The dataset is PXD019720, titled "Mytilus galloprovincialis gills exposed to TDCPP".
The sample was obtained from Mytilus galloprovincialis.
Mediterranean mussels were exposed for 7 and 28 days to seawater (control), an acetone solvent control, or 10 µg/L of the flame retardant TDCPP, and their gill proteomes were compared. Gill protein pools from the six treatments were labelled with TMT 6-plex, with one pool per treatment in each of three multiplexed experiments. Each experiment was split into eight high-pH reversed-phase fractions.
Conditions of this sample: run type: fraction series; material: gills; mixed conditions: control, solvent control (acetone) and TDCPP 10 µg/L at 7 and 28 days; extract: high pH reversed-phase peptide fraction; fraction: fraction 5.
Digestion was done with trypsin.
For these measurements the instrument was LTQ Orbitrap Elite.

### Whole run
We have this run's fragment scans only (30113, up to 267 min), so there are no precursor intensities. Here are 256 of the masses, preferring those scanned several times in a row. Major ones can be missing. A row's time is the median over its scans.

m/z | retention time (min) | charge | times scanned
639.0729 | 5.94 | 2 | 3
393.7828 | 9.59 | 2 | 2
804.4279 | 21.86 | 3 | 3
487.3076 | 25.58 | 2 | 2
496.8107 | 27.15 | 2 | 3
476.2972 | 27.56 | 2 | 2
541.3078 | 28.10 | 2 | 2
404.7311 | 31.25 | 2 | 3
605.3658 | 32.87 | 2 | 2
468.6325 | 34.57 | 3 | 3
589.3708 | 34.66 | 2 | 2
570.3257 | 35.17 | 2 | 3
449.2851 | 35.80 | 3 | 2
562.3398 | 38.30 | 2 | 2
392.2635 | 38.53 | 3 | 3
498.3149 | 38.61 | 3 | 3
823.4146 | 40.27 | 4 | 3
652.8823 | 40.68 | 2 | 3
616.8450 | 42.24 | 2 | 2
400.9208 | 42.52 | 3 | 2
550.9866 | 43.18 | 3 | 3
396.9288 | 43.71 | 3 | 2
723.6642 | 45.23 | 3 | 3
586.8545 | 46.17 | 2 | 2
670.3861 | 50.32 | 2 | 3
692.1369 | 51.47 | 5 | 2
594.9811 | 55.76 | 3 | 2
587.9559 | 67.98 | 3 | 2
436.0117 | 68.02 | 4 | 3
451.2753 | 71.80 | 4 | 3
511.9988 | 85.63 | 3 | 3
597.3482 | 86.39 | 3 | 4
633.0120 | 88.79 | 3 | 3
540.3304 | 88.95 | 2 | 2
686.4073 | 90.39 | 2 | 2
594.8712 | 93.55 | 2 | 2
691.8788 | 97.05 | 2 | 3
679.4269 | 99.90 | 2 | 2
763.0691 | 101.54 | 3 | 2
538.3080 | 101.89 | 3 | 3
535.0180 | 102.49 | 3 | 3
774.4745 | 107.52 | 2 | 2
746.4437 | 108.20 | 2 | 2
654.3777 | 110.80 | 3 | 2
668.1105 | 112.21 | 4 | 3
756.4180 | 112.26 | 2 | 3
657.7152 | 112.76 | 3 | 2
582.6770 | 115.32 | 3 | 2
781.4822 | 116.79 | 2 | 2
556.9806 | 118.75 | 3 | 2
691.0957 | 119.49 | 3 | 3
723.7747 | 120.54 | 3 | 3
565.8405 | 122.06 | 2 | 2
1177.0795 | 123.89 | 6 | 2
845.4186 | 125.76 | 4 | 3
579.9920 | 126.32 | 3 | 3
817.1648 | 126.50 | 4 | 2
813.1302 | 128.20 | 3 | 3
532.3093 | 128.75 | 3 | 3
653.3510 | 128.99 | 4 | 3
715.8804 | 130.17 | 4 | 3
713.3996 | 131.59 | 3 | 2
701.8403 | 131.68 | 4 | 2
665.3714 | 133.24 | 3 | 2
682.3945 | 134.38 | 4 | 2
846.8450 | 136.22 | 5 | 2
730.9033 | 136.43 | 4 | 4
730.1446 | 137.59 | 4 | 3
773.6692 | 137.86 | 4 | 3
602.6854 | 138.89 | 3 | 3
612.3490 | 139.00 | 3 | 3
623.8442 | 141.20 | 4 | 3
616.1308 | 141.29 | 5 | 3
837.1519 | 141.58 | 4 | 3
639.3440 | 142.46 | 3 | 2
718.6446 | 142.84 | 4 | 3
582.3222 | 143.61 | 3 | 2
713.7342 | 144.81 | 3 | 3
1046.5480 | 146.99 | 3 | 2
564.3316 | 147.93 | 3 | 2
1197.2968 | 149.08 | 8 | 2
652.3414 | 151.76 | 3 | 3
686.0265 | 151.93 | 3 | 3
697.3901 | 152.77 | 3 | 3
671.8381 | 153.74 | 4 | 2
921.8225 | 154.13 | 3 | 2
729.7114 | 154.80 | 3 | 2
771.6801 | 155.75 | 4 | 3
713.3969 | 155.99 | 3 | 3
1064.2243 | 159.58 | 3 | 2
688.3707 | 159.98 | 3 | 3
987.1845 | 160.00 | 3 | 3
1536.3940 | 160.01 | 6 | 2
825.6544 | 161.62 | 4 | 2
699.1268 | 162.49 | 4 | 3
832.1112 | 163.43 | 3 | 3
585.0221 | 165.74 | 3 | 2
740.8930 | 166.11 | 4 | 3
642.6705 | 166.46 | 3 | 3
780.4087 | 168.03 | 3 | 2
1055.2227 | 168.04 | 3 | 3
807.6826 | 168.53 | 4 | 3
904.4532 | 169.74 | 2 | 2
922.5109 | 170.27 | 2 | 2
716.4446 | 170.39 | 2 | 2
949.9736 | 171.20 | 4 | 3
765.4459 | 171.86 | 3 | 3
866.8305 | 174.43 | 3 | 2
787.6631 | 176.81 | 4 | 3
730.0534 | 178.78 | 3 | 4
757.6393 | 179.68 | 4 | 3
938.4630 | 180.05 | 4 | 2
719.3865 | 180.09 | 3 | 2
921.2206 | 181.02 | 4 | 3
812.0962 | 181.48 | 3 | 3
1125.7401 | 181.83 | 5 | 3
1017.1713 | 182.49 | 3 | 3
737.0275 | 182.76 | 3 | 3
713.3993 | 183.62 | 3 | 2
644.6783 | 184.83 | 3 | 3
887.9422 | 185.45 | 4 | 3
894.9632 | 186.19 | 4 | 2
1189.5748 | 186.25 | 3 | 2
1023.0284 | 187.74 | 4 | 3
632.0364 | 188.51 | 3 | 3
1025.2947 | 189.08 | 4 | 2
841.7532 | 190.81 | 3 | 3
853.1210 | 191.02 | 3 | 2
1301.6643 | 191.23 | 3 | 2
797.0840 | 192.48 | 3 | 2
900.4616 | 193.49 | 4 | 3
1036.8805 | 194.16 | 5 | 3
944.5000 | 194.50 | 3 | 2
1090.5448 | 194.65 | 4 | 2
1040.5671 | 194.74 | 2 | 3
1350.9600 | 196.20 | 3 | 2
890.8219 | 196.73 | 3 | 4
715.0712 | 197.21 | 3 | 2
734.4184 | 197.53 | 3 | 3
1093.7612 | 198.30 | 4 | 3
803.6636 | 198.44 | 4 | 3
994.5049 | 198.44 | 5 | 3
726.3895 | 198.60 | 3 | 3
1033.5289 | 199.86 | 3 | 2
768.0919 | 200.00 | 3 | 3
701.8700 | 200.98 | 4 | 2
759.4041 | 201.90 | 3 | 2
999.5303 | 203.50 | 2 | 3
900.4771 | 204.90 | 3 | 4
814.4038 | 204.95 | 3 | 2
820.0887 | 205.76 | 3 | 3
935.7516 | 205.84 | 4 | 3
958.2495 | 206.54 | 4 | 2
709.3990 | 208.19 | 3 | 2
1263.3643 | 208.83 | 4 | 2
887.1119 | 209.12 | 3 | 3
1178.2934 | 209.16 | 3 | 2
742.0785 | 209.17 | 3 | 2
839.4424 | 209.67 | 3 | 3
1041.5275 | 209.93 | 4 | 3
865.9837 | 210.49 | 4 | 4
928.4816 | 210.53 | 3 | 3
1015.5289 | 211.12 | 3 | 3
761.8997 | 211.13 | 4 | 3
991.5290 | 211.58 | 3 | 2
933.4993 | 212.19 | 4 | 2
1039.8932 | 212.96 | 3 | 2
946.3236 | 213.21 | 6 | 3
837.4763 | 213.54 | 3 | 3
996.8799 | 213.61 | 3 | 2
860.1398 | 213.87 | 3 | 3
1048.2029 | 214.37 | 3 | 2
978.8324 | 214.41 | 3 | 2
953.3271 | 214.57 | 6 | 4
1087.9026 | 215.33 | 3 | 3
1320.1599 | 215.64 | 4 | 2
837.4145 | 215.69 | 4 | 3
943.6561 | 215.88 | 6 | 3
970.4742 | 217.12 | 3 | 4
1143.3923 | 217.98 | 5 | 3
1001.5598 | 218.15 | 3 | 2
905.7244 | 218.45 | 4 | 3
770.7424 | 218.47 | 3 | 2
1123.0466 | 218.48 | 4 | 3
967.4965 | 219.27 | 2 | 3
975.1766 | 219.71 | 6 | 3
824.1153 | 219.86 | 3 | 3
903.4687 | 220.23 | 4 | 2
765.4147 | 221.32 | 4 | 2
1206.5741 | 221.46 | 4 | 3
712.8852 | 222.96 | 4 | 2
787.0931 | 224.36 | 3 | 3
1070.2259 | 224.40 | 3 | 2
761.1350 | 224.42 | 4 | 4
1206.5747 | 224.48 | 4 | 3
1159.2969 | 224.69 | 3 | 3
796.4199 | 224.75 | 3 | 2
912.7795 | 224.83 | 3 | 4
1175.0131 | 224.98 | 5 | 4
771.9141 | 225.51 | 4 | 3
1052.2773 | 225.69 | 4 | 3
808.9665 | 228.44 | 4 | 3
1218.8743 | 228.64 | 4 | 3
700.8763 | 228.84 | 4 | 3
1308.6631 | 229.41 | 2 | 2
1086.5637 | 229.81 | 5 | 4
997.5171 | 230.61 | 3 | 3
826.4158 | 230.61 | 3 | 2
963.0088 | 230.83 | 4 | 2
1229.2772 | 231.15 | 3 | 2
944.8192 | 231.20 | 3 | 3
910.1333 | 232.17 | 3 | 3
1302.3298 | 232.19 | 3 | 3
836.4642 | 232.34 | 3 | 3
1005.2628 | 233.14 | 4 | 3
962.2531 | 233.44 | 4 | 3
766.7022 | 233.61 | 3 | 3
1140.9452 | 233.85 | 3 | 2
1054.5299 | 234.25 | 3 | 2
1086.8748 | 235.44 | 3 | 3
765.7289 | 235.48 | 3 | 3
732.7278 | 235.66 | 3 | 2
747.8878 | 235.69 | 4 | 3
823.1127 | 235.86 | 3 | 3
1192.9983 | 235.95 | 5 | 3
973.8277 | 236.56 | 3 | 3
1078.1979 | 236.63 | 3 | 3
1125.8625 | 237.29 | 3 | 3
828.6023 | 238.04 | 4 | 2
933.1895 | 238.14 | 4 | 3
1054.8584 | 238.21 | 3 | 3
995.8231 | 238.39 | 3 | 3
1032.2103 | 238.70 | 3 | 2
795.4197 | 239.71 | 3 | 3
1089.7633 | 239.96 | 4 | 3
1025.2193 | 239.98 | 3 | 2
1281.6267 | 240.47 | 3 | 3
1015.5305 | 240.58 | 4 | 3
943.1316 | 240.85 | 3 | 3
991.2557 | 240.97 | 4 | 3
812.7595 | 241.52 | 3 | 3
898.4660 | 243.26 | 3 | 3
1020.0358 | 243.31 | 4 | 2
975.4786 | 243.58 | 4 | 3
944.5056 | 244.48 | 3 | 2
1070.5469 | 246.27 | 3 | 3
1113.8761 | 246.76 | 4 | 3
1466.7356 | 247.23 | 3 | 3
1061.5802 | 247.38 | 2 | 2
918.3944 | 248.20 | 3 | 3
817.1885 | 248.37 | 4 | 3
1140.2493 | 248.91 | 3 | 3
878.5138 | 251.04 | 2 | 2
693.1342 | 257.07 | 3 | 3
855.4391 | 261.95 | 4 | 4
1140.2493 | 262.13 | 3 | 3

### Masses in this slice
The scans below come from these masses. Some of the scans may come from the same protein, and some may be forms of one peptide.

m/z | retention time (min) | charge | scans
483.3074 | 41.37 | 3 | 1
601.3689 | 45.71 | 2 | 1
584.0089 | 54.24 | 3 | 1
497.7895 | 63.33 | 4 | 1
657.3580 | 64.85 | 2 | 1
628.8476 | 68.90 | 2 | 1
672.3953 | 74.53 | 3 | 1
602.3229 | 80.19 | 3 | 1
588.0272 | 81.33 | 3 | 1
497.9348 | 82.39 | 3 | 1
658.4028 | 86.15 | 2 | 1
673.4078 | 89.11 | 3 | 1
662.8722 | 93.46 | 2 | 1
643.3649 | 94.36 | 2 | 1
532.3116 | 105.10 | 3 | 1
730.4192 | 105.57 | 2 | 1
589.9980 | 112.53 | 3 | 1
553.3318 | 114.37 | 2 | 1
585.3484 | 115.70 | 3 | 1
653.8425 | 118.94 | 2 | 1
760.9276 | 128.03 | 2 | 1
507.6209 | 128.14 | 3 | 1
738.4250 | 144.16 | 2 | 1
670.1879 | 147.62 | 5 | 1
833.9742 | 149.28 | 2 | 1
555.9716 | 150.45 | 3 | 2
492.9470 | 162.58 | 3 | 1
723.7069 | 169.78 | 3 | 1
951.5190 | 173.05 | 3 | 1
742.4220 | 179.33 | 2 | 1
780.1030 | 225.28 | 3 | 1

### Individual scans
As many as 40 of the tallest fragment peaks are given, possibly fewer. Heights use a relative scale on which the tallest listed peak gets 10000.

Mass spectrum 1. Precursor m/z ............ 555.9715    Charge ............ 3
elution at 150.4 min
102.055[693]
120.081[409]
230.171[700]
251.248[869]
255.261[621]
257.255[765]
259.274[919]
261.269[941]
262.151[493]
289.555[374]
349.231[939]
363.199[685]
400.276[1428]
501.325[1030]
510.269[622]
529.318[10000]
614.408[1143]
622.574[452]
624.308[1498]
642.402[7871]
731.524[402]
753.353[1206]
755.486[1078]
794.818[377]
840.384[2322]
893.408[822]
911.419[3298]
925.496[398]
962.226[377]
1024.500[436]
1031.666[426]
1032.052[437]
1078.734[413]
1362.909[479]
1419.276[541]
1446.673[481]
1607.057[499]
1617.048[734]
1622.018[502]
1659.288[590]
Ranked matches:
- (+229.16)-GLELIASENFTSR [99%]
Annotation: 529.32 is b3, 642.40 is b4, 911.42 is y8, 840.38 is y7, 624.31 is y5, 400.28 is b2, 753.35 is y6, 614.41 is a4, 755.49 is b5, 501.33 is a3, 893.41 is y8-H2O, 230.17 is cleaved tag, 102.06 is E immonium, 363.20 is y3, 510.27 is y4, 262.15 is y2, 1024.50 is y9, 120.08 is F immonium

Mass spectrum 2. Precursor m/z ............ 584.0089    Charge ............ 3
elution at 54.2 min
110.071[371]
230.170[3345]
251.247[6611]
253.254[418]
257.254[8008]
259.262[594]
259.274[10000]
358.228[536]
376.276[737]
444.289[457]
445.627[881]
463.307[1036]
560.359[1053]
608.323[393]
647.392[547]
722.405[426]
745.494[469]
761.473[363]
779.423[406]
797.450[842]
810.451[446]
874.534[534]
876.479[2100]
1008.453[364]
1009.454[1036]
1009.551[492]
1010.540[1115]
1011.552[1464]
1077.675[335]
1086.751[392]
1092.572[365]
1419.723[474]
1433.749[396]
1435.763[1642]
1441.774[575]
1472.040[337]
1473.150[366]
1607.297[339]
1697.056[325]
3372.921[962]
Ranked matches:
- (+229.16)-AK(+229.16)SEPGMQSK(+229.16) [90%]
Annotation: 230.17 is cleaved tag, 876.48 is y6, 463.31 is y2, 376.28 is y1, 874.53 is b4, 745.49 is b3, 722.41 is y4, 779.42 is y5

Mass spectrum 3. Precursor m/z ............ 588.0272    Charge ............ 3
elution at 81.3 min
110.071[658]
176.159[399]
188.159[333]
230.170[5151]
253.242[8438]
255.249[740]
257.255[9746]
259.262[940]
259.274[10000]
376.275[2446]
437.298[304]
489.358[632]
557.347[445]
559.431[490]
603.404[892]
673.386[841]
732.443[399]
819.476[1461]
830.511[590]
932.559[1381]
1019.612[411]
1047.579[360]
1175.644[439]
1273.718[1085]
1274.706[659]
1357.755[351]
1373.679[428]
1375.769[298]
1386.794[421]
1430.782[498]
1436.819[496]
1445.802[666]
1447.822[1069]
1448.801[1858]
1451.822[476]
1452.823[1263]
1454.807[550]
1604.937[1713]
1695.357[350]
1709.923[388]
Ranked matches:
- (+229.16)-K(+229.16)QDLSENIK(+229.16) [99%]
Annotation: 230.17 is cleaved tag, 376.28 is y1, 819.48 is y5, 932.56 is y6, 1273.72 is b7, 603.40 is y3, 489.36 is y2, 830.51 is b3, 559.43 is a1, 1175.64 is y8, 1386.79 is b8, 732.44 is y4, 1047.58 is y7

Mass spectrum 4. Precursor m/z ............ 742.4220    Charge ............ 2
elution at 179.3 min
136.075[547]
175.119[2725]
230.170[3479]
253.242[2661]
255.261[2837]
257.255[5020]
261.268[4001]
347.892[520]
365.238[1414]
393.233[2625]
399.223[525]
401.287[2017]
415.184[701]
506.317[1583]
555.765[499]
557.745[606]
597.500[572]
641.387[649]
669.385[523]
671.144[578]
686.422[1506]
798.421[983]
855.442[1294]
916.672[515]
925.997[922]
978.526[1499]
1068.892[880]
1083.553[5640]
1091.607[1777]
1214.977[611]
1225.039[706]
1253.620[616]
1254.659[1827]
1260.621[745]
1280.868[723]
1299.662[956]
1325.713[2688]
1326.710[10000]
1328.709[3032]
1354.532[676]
Ranked matches:
- (+229.16)-YIYEGLDLLR [99%]
Annotation: 1083.55 is b7, 230.17 is cleaved tag, 175.12 is y1, 393.23 is b1, 401.29 is y3, 1091.61 is y9, 506.32 is b2, 686.42 is y6, 978.53 is y8, 365.24 is a1, 855.44 is b5, 798.42 is b4, 415.18 is int(EGLD), 641.39 is a3, 136.08 is Y immonium, 399.22 is int(GLDL), 669.39 is b3

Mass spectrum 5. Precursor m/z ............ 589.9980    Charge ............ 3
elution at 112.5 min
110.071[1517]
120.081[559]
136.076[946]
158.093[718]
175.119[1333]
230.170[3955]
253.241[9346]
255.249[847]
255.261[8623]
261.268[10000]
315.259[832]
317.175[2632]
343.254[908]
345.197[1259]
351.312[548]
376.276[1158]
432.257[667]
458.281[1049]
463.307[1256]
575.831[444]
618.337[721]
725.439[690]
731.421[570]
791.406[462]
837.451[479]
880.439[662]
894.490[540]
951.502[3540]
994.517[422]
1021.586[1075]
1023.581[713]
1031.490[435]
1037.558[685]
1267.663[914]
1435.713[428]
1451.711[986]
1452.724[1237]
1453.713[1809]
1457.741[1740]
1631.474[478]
Ranked matches:
- (+229.16)-DK(+229.16)DGYIWVTGR [99%]
Annotation: 230.17 is cleaved tag, 951.50 is y8, 175.12 is y1, 345.20 is b1, 136.08 is Y immonium, 618.34 is y5, 158.09 is y1-NH3, 1037.56 is b5, 432.26 is y4, 731.42 is y6, 894.49 is y7, 575.83 is b6(2+)

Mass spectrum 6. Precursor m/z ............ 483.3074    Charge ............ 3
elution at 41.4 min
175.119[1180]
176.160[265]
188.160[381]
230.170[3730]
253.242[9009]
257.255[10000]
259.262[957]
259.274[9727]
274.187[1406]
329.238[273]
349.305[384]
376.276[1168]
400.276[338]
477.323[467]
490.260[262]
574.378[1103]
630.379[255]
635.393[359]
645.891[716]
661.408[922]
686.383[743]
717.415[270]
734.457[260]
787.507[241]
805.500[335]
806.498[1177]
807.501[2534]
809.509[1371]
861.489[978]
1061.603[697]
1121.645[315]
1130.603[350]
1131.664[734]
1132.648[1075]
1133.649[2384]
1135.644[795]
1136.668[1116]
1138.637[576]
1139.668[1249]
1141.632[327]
Ranked matches:
- (+229.16)-K(+229.16)AESPTK(+229.16) [90%]
Annotation: 230.17 is cleaved tag, 376.28 is y1, 574.38 is y3, 861.49 is y6, 661.41 is y4, 477.32 is y2, 787.51 is b3

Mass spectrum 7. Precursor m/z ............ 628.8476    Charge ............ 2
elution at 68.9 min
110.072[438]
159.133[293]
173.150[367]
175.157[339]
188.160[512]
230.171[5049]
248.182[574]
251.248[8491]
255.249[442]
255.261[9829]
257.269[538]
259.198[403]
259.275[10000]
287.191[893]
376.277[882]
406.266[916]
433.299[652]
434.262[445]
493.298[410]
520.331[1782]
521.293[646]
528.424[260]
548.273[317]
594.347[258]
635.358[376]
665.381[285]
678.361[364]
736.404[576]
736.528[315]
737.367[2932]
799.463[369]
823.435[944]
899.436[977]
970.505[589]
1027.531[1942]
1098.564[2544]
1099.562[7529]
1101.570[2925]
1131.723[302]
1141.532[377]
Ranked matches:
- (+229.16)-GFSTDSGK(+229.16) [99%]
Annotation: 230.17 is cleaved tag, 737.37 is b5, 520.33 is y3, 823.44 is y6, 406.27 is a2, 287.19 is b1, 376.28 is y1, 433.30 is y2, 521.29 is b3, 970.51 is y7, 736.40 is y5, 434.26 is b2, 493.30 is a3, 259.20 is a1, 635.36 is y4

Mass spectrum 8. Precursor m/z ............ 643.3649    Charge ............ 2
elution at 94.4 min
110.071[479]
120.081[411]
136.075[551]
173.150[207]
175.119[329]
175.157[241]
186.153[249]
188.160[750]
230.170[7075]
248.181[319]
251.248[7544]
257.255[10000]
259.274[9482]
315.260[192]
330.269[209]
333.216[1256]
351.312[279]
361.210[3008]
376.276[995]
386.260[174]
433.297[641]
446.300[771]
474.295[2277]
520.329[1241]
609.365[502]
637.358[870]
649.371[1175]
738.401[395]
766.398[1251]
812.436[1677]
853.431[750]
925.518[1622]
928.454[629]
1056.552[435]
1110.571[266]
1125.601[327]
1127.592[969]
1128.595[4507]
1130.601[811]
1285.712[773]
Ranked matches:
- (+229.16)-MLYESGK(+229.16) [99%]
Annotation: 230.17 is cleaved tag, 361.21 is b1, 474.30 is b2, 812.44 is y5, 925.52 is y6, 333.22 is a1, 766.40 is b4, 520.33 is y3, 649.37 is y4, 376.28 is y1, 637.36 is b3, 446.30 is a2, 853.43 is b5, 433.30 is y2, 136.08 is Y immonium, 609.37 is a3, 738.40 is a4

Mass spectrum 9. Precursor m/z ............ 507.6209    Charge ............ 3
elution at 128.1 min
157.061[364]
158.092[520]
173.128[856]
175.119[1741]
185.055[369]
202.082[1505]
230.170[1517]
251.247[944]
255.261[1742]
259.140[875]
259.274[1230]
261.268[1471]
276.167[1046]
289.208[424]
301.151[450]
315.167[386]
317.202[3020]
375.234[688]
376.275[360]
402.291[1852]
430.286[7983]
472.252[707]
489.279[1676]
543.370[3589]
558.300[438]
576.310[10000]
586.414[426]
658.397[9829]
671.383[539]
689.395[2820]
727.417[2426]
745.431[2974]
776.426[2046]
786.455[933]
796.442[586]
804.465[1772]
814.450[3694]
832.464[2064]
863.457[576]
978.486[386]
Ranked matches:
- (+229.16)-SILDSSLSNVTR [99%]
Annotation: 576.31 is y5, 658.40 is b4, 430.29 is b2, 814.45 is b6-H2O, 543.37 is b3, 317.20 is b1, 745.43 is b5, 689.40 is y6, 727.42 is b5-H2O, 832.46 is b6, 776.43 is y7, 402.29 is a2, 804.47 is a6, 175.12 is y1, 489.28 is y4, 230.17 is cleaved tag, 202.08 is int(SN), 276.17 is y2, 259.14 is y2-NH3, 472.25 is y4-NH3, 375.23 is y3, 863.46 is y8, 671.38 is y6-H2O, 158.09 is y1-NH3, 301.15 is int(SNV), 558.30 is y5-H2O, 289.21 is a1, 315.17 is int(LSN), 978.49 is y9

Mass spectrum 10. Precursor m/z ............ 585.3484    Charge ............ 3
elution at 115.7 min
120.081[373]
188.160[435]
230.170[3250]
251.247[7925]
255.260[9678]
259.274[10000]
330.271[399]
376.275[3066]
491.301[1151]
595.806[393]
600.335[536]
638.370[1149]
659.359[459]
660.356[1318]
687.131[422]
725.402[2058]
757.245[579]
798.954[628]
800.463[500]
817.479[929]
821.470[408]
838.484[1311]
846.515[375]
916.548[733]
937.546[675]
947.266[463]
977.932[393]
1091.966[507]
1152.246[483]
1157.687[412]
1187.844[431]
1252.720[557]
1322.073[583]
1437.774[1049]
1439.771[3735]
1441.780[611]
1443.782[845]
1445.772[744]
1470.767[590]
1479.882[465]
Ranked matches:
- (+229.16)-DK(+229.16)DVLSFDK(+229.16) [99%]
Annotation: 230.17 is cleaved tag, 376.28 is y1, 725.40 is y4, 838.48 is y5, 491.30 is y2, 638.37 is y3, 817.48 is b3, 916.55 is b4, 937.55 is y6, 120.08 is F immonium

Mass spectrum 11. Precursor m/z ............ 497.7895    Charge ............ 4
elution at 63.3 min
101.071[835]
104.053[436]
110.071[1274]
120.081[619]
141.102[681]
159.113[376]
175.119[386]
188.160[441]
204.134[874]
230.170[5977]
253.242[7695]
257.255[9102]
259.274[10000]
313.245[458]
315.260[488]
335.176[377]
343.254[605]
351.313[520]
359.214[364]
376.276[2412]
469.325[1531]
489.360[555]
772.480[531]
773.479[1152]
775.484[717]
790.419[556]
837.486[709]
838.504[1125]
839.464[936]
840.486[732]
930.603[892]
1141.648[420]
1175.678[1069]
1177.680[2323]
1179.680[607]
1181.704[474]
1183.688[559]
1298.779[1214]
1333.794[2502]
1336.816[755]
Ranked matches: unassigned

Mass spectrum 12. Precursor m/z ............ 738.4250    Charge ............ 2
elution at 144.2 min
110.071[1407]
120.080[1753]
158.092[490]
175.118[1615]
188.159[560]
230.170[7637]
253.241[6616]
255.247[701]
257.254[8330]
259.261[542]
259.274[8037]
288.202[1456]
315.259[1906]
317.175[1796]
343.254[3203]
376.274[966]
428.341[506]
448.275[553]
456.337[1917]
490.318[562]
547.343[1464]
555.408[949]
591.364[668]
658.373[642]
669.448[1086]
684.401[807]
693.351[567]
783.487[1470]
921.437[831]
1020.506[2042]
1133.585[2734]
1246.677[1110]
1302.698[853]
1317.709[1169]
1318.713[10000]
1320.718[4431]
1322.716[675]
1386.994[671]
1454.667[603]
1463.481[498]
Ranked matches:
- (+229.16)-LIVNNFEEIR [99%]
Annotation: 230.17 is cleaved tag, 343.25 is b1, 1133.59 is y9, 1020.51 is y8, 456.34 is b2, 315.26 is a1, 120.08 is F immonium, 175.12 is y1, 783.49 is b5, 288.20 is y2, 669.45 is b4, 555.41 is b3, 921.44 is y7, 693.35 is y5, 428.34 is a2, 158.09 is y1-NH3

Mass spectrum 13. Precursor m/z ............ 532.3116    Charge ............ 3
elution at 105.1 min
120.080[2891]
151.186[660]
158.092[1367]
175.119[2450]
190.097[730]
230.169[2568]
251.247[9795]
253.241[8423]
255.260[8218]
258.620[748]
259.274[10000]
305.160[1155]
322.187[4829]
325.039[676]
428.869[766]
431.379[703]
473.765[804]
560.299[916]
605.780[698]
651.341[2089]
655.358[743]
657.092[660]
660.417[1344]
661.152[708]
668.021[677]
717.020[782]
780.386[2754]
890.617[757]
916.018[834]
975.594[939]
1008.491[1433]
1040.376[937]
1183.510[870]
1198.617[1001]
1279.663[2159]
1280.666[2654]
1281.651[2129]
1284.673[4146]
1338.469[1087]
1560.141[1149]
Ranked matches:
- (+229.16)-K(+229.16)LDESLEFR [99%]
Annotation: 322.19 is y2, 120.08 is F immonium, 780.39 is y6, 230.17 is cleaved tag, 175.12 is y1, 651.34 is y5, 1008.49 is y8, 158.09 is y1-NH3, 305.16 is y2-NH3

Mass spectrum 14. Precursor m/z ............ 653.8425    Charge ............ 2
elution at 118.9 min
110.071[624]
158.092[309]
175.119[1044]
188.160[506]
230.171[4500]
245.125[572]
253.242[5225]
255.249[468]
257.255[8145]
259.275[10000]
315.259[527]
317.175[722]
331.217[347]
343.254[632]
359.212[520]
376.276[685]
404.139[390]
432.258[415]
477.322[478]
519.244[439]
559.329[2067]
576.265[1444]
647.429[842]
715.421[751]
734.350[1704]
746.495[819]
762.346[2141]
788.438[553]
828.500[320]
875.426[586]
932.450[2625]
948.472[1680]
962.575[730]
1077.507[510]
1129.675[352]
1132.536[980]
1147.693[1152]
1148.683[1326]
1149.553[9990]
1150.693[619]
Ranked matches:
- (+229.16)-EC(+57.02)GWLGISR [99%]
Annotation: 230.17 is cleaved tag, 932.45 is b6, 762.35 is b4, 734.35 is a4, 948.47 is y8, 576.27 is b3, 175.12 is y1, 875.43 is b5, 245.13 is y2-NH3, 788.44 is y7, 359.21 is b1, 519.24 is b2, 432.26 is y4, 331.22 is a1, 158.09 is y1-NH3
Probably mixed in: (+229.16)-LTDVGLTK(+229.16) [z=2] - 376.28 is y1, 477.32 is y2, 559.33 is b3, 647.43 is y4, 715.42 is b5, 746.50 is y5, 828.50 is b6, 962.58 is y7

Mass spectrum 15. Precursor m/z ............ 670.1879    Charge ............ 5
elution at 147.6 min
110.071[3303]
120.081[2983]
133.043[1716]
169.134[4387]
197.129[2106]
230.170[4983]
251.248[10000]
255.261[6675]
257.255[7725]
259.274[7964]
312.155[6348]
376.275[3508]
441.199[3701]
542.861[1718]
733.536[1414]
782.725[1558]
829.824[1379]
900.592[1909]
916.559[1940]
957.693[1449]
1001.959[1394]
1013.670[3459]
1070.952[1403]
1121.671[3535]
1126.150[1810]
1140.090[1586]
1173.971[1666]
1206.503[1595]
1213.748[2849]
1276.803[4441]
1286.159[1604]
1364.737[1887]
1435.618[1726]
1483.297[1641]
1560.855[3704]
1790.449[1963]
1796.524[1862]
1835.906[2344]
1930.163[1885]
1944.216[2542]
Ranked matches:
- (+229.16)-K(+229.16)DVVIAEC(+57.02)GSLPVDEPFAVEK(+229.16)K(+229.16) [90%]
Annotation: 230.17 is cleaved tag, 1276.80 is y7, 376.28 is y1, 1013.67 is b5, 120.08 is F immonium, 1213.75 is b7, 900.59 is b4, 542.86 is b6(2+), 133.04 is C(cam) immonium, 733.54 is y2

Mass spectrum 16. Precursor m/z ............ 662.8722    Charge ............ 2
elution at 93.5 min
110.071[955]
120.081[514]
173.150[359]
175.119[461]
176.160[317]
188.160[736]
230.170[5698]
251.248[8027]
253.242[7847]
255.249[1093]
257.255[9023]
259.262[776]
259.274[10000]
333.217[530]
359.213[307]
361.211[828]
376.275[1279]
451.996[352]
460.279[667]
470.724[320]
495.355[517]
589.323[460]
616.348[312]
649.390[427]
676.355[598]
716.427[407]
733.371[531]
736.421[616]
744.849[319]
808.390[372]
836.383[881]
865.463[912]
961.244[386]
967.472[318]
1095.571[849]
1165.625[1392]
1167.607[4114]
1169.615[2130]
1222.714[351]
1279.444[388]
Ranked matches:
- (+229.16)-MVESC(+57.02)LK(+229.16) [90%]
Annotation: 230.17 is cleaved tag, 376.28 is y1, 865.46 is y5, 836.38 is b5, 361.21 is b1, 460.28 is b2, 736.42 is y4, 676.36 is b4, 333.22 is a1, 589.32 is b3, 649.39 is y3, 808.39 is a5

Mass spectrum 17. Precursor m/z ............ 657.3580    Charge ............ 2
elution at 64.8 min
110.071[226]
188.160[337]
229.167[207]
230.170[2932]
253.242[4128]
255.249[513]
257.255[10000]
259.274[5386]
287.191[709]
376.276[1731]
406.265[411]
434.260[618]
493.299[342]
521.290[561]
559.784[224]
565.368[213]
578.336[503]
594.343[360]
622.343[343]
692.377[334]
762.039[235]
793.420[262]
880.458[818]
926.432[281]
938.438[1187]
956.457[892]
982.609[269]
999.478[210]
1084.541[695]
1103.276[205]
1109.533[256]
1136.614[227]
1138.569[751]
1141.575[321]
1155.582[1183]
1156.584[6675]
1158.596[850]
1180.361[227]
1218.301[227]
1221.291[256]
Against scan 7, the neutral mass is about 57.02 Da heavier. Recurring here: scan 7's b1, b2, b3 and y1. Shifted by that mass: that scan's y4 to 692.38, y5 to 793.42, y6 to 880.46.
Ranked matches:
- (+229.16)-GFSTD(+57.02)SGK(+229.16) [70%]
- none of these [30%]
Annotation: 230.17 is cleaved tag, 376.28 is y1, 938.44 is b7, 880.46 is y6, 287.19 is b1, 434.26 is b2, 521.29 is b3, 406.27 is a2, 594.34 is a4, 622.34 is b4, 493.30 is a3, 692.38 is y4, 793.42 is y5

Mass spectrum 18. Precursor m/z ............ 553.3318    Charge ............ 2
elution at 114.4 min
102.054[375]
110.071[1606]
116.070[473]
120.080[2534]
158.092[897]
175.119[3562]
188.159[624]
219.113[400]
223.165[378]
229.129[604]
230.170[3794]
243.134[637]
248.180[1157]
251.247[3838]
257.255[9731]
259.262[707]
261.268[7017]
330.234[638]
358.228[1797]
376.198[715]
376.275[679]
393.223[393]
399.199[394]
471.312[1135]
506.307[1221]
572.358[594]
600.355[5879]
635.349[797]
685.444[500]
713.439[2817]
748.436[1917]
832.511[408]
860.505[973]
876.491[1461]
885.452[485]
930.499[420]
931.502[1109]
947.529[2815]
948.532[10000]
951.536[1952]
Ranked matches:
- (+229.16)-QIEIFAR [99%]
Annotation: 600.36 is b3, 230.17 is cleaved tag, 175.12 is y1, 713.44 is b4, 120.08 is F immonium, 748.44 is y6, 358.23 is b1, 506.31 is y4, 471.31 is b2, 860.51 is b5, 158.09 is y1-NH3, 635.35 is y5, 376.20 is y3-NH3, 330.23 is a1, 229.13 is y2-NH3, 572.36 is a3, 685.44 is a4, 832.51 is a5, 393.22 is y3, 102.05 is E immonium

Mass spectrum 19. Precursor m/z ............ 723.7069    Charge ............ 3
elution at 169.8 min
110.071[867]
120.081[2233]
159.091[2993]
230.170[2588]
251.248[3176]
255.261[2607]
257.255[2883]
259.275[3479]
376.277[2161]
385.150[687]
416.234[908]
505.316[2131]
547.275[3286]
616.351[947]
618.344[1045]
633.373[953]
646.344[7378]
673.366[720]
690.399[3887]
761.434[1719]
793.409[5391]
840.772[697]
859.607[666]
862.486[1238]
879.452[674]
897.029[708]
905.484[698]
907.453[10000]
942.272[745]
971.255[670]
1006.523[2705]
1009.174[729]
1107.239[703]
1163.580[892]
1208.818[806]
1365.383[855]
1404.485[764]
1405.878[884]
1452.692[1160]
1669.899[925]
Ranked matches:
- (+229.16)-GEMVFNVWDTAGQEK(+229.16) [99%]
Annotation: 907.45 is b6, 646.34 is b4, 793.41 is b5, 690.40 is y4, 547.28 is b3, 159.09 is W immonium, 1006.52 is b7, 230.17 is cleaved tag, 120.08 is F immonium, 376.28 is y1, 505.32 is y2, 761.43 is y5, 862.49 is y6, 618.34 is a4, 633.37 is y3, 616.35 is y3-NH3, 416.23 is b2, 1163.58 is y8, 673.37 is y4-NH3, 879.45 is a6

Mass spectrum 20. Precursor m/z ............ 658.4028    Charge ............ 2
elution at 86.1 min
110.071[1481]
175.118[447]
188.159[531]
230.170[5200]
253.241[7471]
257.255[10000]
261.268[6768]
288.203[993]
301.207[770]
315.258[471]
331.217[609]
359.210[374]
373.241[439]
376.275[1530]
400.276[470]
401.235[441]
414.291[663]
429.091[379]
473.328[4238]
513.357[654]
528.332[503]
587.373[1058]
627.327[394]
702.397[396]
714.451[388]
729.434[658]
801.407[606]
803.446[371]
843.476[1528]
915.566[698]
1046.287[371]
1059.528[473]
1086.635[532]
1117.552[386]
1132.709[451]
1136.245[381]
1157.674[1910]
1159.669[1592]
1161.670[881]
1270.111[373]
Ranked matches:
- (+229.16)-ALVTDGGPK(+229.16) [65%]
- (+229.16)-ALVTDGPGK(+229.16) [10%]
- none of these [25%]
These differ by one swap of neighbours.
Annotation, assuming the first: 230.17 is cleaved tag, 473.33 is y2, 376.28 is y1, 843.48 is b7, 587.37 is y4, 301.21 is b1, 414.29 is b2, 729.43 is b5, 513.36 is b3, 702.40 is y5, 803.45 is y6

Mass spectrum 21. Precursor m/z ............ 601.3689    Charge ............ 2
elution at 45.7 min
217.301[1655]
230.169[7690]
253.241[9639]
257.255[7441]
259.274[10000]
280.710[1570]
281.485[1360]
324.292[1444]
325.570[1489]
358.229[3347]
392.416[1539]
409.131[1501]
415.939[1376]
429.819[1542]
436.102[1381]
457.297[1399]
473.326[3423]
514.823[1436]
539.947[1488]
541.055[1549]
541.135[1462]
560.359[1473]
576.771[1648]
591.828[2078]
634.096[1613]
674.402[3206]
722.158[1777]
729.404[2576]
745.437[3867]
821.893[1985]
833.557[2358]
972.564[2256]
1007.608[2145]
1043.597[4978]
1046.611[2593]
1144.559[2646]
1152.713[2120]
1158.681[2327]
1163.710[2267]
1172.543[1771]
Ranked matches:
- (+229.16)-QVANSPK(+229.16) [98%]
Annotation: 230.17 is cleaved tag, 745.44 is y5, 473.33 is y2, 358.23 is b1, 674.40 is y4, 729.40 is b5, 560.36 is y3, 457.30 is b2

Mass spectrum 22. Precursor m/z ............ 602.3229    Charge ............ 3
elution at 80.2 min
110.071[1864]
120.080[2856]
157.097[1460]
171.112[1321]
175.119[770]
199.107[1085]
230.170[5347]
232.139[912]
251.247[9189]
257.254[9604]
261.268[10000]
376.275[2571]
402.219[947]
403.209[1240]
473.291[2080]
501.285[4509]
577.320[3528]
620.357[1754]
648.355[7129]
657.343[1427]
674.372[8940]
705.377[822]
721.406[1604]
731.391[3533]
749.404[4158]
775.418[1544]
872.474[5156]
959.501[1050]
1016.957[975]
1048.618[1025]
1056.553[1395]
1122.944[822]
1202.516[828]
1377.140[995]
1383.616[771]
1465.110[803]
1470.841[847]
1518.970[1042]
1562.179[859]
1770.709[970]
Ranked matches:
- (+229.16)-DGVFTPSPTPPAHPR [99%]
Annotation: 674.37 is y6, 648.36 is b4, 230.17 is cleaved tag, 872.47 is y8, 501.29 is b3, 749.40 is b5, 731.39 is b5-H2O, 577.32 is y5, 120.08 is F immonium, 473.29 is a3, 110.07 is H immonium, 620.36 is a4, 721.41 is a5, 775.42 is y7, 157.10 is int(GV), 657.34 is y6-NH3, 1056.55 is y10, 171.11 is int(TP-CO), 403.21 is int(PPAH), 199.11 is int(TP), 959.50 is y9, 402.22 is b2, 175.12 is y1

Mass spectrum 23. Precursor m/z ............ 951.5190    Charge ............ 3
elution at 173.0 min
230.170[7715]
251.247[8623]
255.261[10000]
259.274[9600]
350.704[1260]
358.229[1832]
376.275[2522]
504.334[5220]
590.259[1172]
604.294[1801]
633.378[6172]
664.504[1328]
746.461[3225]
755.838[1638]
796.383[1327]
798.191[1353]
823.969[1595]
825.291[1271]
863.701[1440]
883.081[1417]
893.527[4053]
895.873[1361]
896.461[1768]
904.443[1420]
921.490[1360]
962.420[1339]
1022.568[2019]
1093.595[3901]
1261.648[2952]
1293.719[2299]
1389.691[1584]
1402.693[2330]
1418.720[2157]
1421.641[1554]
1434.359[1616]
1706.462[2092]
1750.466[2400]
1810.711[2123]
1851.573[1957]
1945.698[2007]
Ranked matches:
- (+229.16)-QMDK(+229.16)NADGQLSLAEFIEGAK(+229.16) [99%]
Annotation: 230.17 is cleaved tag, 633.38 is y4, 504.33 is y3, 893.53 is y6, 1093.60 is y8, 746.46 is y5, 1261.65 is b7, 376.28 is y1, 1293.72 is y10, 1022.57 is y7, 358.23 is b1, 604.29 is b3

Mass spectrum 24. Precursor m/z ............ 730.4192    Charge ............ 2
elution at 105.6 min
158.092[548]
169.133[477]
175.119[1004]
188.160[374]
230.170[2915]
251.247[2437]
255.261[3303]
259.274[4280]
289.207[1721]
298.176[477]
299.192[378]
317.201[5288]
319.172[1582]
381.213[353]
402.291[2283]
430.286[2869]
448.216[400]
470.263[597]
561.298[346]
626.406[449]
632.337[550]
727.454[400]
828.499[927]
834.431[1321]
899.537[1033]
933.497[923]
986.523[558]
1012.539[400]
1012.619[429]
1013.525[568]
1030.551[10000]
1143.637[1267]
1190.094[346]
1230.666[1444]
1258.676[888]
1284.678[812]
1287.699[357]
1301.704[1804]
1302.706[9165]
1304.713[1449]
Ranked matches:
- (+229.16)-SIPVTTAIESGR [99%]
Annotation: 1030.55 is y10, 317.20 is b1, 230.17 is cleaved tag, 430.29 is b2, 402.29 is a2, 289.21 is a1, 319.17 is y3, 834.43 is y8, 1143.64 is y11, 899.54 is b7, 175.12 is y1, 828.50 is b6, 933.50 is y9, 470.26 is int(PVTTA), 1013.53 is y10-NH3, 632.34 is y6, 158.09 is y1-NH3, 298.18 is int(PVT), 626.41 is b4, 1012.62 is b8, 448.22 is y4, 727.45 is b5, 1012.54 is y10-H2O, 561.30 is y5

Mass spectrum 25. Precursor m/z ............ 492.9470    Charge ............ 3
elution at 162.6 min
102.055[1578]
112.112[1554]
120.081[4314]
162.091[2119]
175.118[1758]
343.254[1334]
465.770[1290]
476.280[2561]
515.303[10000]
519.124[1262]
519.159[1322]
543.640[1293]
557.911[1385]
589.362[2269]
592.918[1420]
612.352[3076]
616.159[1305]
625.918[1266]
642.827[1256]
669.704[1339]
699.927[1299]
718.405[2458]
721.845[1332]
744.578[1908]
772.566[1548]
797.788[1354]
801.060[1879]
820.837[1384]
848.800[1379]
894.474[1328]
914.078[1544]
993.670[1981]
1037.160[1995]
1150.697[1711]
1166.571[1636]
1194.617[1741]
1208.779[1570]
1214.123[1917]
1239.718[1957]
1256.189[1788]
Ranked matches:
- (+229.16)-IGDPFEISTLR [99%]
Annotation: 515.30 is b3, 120.08 is F immonium, 612.35 is b4, 476.28 is y4, 718.41 is y6, 589.36 is y5, 175.12 is y1, 102.06 is E immonium, 343.25 is b1

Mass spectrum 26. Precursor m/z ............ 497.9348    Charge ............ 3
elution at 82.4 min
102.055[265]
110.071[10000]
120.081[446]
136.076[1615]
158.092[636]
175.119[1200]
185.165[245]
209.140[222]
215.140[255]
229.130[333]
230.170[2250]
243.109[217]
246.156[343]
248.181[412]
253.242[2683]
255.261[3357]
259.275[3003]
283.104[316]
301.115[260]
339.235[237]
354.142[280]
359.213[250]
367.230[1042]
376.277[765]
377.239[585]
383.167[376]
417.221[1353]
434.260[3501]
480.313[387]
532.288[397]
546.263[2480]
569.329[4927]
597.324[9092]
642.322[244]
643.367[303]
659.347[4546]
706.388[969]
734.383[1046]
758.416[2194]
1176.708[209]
Ranked matches:
- (+229.16)-FGYHVIEGNAR [99%]
Annotation: 110.07 is H immonium, 597.32 is b3, 569.33 is a3, 659.35 is y6, 434.26 is b2, 546.26 is y5, 230.17 is cleaved tag, 758.42 is y7, 136.08 is Y immonium, 417.22 is y4, 175.12 is y1, 734.38 is b4, 706.39 is a4, 158.09 is y1-NH3, 377.24 is b1, 120.08 is F immonium, 246.16 is y2, 229.13 is y2-NH3, 283.10 is int(EGN-H2O), 102.06 is E immonium, 301.12 is int(EGN), 642.32 is y6-NH3, 243.11 is int(GNA)

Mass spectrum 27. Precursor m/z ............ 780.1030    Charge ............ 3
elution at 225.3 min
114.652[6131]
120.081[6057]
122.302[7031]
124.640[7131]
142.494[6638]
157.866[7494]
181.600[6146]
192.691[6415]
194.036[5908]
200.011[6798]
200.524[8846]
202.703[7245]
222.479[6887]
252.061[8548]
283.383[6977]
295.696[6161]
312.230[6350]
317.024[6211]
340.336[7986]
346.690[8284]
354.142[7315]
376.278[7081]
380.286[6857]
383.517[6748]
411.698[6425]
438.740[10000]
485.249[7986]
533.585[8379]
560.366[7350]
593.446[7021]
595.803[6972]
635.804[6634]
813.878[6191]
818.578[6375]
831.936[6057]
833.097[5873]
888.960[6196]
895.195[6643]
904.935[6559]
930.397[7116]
Ranked matches: unassigned

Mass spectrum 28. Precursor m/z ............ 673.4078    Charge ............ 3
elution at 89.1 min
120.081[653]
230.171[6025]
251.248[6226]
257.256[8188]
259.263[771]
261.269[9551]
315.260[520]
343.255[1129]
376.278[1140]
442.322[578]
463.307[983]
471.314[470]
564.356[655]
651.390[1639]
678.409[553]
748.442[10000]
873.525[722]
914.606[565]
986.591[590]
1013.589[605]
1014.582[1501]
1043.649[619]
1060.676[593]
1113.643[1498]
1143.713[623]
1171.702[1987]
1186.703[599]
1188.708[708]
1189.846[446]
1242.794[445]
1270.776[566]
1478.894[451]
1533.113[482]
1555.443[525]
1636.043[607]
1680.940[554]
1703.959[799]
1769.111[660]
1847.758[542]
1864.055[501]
Ranked matches:
- (+229.16)-LVK(+229.16)DEQVPSTSK(+229.16) [99%]
Annotation: 748.44 is y5, 230.17 is cleaved tag, 1171.70 is b6, 651.39 is y4, 376.28 is y1, 343.26 is b1, 463.31 is y2, 564.36 is y3, 1143.71 is a6, 1043.65 is b5, 442.32 is b2, 1270.78 is b7, 914.61 is b4, 315.26 is a1

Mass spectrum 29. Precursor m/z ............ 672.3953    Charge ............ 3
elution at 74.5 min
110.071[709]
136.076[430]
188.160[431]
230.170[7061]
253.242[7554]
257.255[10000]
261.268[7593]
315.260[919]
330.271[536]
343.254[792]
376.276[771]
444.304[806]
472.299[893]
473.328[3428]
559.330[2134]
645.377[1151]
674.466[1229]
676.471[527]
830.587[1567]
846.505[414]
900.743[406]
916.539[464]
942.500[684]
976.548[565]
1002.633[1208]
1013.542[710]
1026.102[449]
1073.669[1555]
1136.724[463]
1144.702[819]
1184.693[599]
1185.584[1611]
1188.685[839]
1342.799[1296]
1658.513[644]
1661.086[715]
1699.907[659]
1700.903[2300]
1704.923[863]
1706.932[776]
Ranked matches:
- (+229.16)-IESNPTAAGDK(+229.16)PK(+229.16) [99%]
Annotation: 230.17 is cleaved tag, 473.33 is y2, 559.33 is b3, 1185.58 is b10, 830.59 is y3, 1073.67 is y6, 1342.80 is y9, 1002.63 is y5, 315.26 is a1, 472.30 is b2, 1144.70 is y7, 444.30 is a2, 343.25 is b1, 376.28 is y1, 1013.54 is b8, 942.50 is b7

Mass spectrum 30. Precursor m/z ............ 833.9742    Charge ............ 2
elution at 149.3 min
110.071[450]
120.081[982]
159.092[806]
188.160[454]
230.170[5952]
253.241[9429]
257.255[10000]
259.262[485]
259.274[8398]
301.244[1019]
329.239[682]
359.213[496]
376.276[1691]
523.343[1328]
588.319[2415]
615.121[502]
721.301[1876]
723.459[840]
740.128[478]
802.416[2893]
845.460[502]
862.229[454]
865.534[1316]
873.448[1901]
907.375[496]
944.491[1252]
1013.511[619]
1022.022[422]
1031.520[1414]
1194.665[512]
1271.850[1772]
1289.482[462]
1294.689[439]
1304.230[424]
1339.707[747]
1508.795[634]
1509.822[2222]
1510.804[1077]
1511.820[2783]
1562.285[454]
Ranked matches:
- (+229.16)-VGSDVDAASLFK(+229.16) [99%]
Annotation: 230.17 is cleaved tag, 802.42 is b6, 588.32 is b4, 873.45 is b7, 376.28 is y1, 1031.52 is b9, 523.34 is y2, 865.53 is y6, 944.49 is b8, 301.24 is a1, 120.08 is F immonium, 723.46 is y4, 329.24 is b1, 1013.51 is b9-H2O, 1194.67 is y9, 845.46 is a7

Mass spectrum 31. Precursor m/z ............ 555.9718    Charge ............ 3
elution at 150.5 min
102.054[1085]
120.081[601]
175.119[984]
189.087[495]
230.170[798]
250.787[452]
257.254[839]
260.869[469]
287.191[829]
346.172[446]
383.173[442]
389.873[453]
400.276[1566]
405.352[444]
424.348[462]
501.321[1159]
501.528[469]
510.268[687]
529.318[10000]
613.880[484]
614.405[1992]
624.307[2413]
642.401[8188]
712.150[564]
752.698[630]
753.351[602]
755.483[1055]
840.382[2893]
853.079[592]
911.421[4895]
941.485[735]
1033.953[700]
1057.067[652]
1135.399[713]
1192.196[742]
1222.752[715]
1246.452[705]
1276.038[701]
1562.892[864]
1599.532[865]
Same precursor as scan 1 and at about the same time. The peaks in common include that scan's b3, b4, b5, y4, y5, y6, y7 and y8.
Ranked matches:
- (+229.16)-GLELIASENFTSR [99%]
Annotation: 529.32 is b3, 642.40 is b4, 911.42 is y8, 840.38 is y7, 624.31 is y5, 614.41 is a4, 400.28 is b2, 501.32 is a3, 102.05 is E immonium, 755.48 is b5, 175.12 is y1, 287.19 is b1, 230.17 is cleaved tag, 510.27 is y4, 753.35 is y6, 120.08 is F immonium, 189.09 is int(TS), 346.17 is y3-NH3

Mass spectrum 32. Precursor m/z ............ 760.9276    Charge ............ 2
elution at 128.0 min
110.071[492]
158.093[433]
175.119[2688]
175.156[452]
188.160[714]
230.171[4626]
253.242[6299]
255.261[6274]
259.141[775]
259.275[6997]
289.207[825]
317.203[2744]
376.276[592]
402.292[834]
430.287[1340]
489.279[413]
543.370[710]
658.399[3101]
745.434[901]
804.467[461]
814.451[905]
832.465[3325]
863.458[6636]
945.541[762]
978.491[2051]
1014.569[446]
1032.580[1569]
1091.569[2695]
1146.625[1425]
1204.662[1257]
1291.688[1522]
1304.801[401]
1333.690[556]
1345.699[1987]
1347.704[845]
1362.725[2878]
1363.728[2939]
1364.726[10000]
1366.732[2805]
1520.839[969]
Same neutral mass as scan 9, in a different charge state and at about the same time. Shared peaks include that scan's b3, b4, b5, b6, y1, y4, y8 and y9.
Ranked matches:
- (+229.16)-SILDSSLSNVTR [99%]
Annotation: 863.46 is y8, 230.17 is cleaved tag, 832.47 is b6, 658.40 is b4, 317.20 is b1, 1091.57 is y10, 175.12 is y1, 978.49 is y9, 1032.58 is b8, 1146.63 is b9, 430.29 is b2, 1204.66 is y11, 814.45 is b6-H2O, 745.43 is b5, 402.29 is a2, 289.21 is a1, 259.14 is y2-NH3, 945.54 is b7, 543.37 is b3, 804.47 is a6, 1014.57 is b8-H2O, 158.09 is y1-NH3, 489.28 is y4

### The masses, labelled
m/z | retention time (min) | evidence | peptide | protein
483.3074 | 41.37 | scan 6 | (+229.16)-K(+229.16)AESPTK(+229.16) | Uncharacterized protein (A0A8B6CNY4)
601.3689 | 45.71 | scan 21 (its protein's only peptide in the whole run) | (+229.16)-QVANSPK(+229.16) | UBA-like domain-containing protein (A0A8B6CHZ6) (rests on one peptide)
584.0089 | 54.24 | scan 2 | (+229.16)-AK(+229.16)SEPGMQSK(+229.16) | Uncharacterized protein (A0A8B6CNY4)
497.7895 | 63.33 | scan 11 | no label | -
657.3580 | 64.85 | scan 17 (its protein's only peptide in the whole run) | (+229.16)-GFSTD(+57.02)SGK(+229.16) (uncertain) | Uncharacterized protein (A0A3L5TR55), if the peptide is right (rests on one peptide)
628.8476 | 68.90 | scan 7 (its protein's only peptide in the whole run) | (+229.16)-GFSTDSGK(+229.16) | Uncharacterized protein (A0A3L5TR55) (rests on one peptide)
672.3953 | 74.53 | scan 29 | (+229.16)-IESNPTAAGDK(+229.16)PK(+229.16) | Peptidyl-prolyl cis-trans isomerase (A0A8B6C6Z2)
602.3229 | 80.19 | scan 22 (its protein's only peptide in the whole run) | (+229.16)-DGVFTPSPTPPAHPR | Uncharacterized protein (A0A8B6CHD2) (rests on one peptide)
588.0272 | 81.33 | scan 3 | (+229.16)-K(+229.16)QDLSENIK(+229.16) | Uncharacterized protein (A0A8B6DUF4)
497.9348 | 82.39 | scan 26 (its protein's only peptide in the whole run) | (+229.16)-FGYHVIEGNAR | Uncharacterized protein (A0A8B6BYR4) (rests on one peptide)
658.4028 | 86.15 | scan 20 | (+229.16)-ALVTDGGPK(+229.16) (uncertain) | -
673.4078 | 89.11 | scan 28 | (+229.16)-LVK(+229.16)DEQVPSTSK(+229.16) | Uncharacterized protein (A0A8B6DUF4)
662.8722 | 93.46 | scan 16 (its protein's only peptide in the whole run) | (+229.16)-MVESC(+57.02)LK(+229.16) | Serine racemase (A0A8B6DLN8) (rests on one peptide)
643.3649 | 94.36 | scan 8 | (+229.16)-MLYESGK(+229.16) | S-methyl-5'-thioadenosine phosphorylase (A0A8B6EJH7)
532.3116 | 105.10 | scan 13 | (+229.16)-K(+229.16)LDESLEFR | Rootletin (A0A8B6DSH5)
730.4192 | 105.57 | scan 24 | (+229.16)-SIPVTTAIESGR | Leucyl aminopeptidase (A0A8B6EFR5)
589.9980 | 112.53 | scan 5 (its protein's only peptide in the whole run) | (+229.16)-DK(+229.16)DGYIWVTGR | acetate--CoA ligase (A0A8B6DFH9) (rests on one peptide)
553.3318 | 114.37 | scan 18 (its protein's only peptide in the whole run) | (+229.16)-QIEIFAR | Uncharacterized protein (A0A8B6F575) (rests on one peptide)
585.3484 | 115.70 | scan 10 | (+229.16)-DK(+229.16)DVLSFDK(+229.16) | Uncharacterized protein (A0A8B6CNY4)
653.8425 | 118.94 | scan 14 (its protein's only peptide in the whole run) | (+229.16)-EC(+57.02)GWLGISR | P-type domain-containing protein (A0A8B6FWR7) (rests on one peptide)
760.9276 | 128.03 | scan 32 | (+229.16)-SILDSSLSNVTR | Rootletin (A0A8B6DSH5)
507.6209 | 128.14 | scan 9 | (+229.16)-SILDSSLSNVTR | Rootletin (A0A8B6DSH5)
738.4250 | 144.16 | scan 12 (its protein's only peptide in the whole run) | (+229.16)-LIVNNFEEIR | Glutamate carboxypeptidase 2 (A0A8B6F005) (rests on one peptide)
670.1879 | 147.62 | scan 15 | (+229.16)-K(+229.16)DVVIAEC(+57.02)GSLPVDEPFAVEK(+229.16)K(+229.16) | Peptidyl-prolyl cis-trans isomerase (A0A8B6C6Z2)
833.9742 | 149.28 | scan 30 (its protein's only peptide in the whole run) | (+229.16)-VGSDVDAASLFK(+229.16) | Uncharacterized protein (A0A3L5TWE8) (rests on one peptide)
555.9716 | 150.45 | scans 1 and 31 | (+229.16)-GLELIASENFTSR | Serine hydroxymethyltransferase (A0A8B6GKD8)
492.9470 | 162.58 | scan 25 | (+229.16)-IGDPFEISTLR | Leucyl aminopeptidase (A0A8B6EFR5)
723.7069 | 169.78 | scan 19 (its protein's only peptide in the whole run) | (+229.16)-GEMVFNVWDTAGQEK(+229.16) | GTP-binding nuclear protein (A0A140H125) (rests on one peptide)
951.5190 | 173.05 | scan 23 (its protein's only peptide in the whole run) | (+229.16)-QMDK(+229.16)NADGQLSLAEFIEGAK(+229.16) | Neurocalcin delta (A0A8B6CWR8) (rests on one peptide)
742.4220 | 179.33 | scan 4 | (+229.16)-YIYEGLDLLR | Winged helix-turn-helix domain-containing protein (A0A8B6G020)
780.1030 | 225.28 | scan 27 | no label | -

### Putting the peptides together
- Scans 2, 6 and 10: 3 peptides of Uncharacterized protein (MGAL_10B038214, A0A8B6CNY4). These scans cover residues 596-605, 782-788 and 818-826 of its 1271 residues.
- Scans 3 and 28: 2 peptides of Uncharacterized protein (MGAL_10B046198, A0A8B6DUF4). These scans cover residues 158-166 and 204-215 of its 392 residues.
- Scans 9, 13 and 32: 2 peptides of Rootletin (MGAL_10B045041, A0A8B6DSH5). These scans cover residues 122-133 and 148-156 of its 201 residues.
- Scans 15 and 29: 2 peptides of Peptidyl-prolyl cis-trans isomerase (MGAL_10B022338, A0A8B6C6Z2). These scans cover residues 170-204 of its 208 residues.
- Scans 24 and 25: 2 peptides of Leucyl aminopeptidase (MGAL_10B063438, A0A8B6EFR5). These scans cover residues 168-179 and 418-428 of its 518 residues.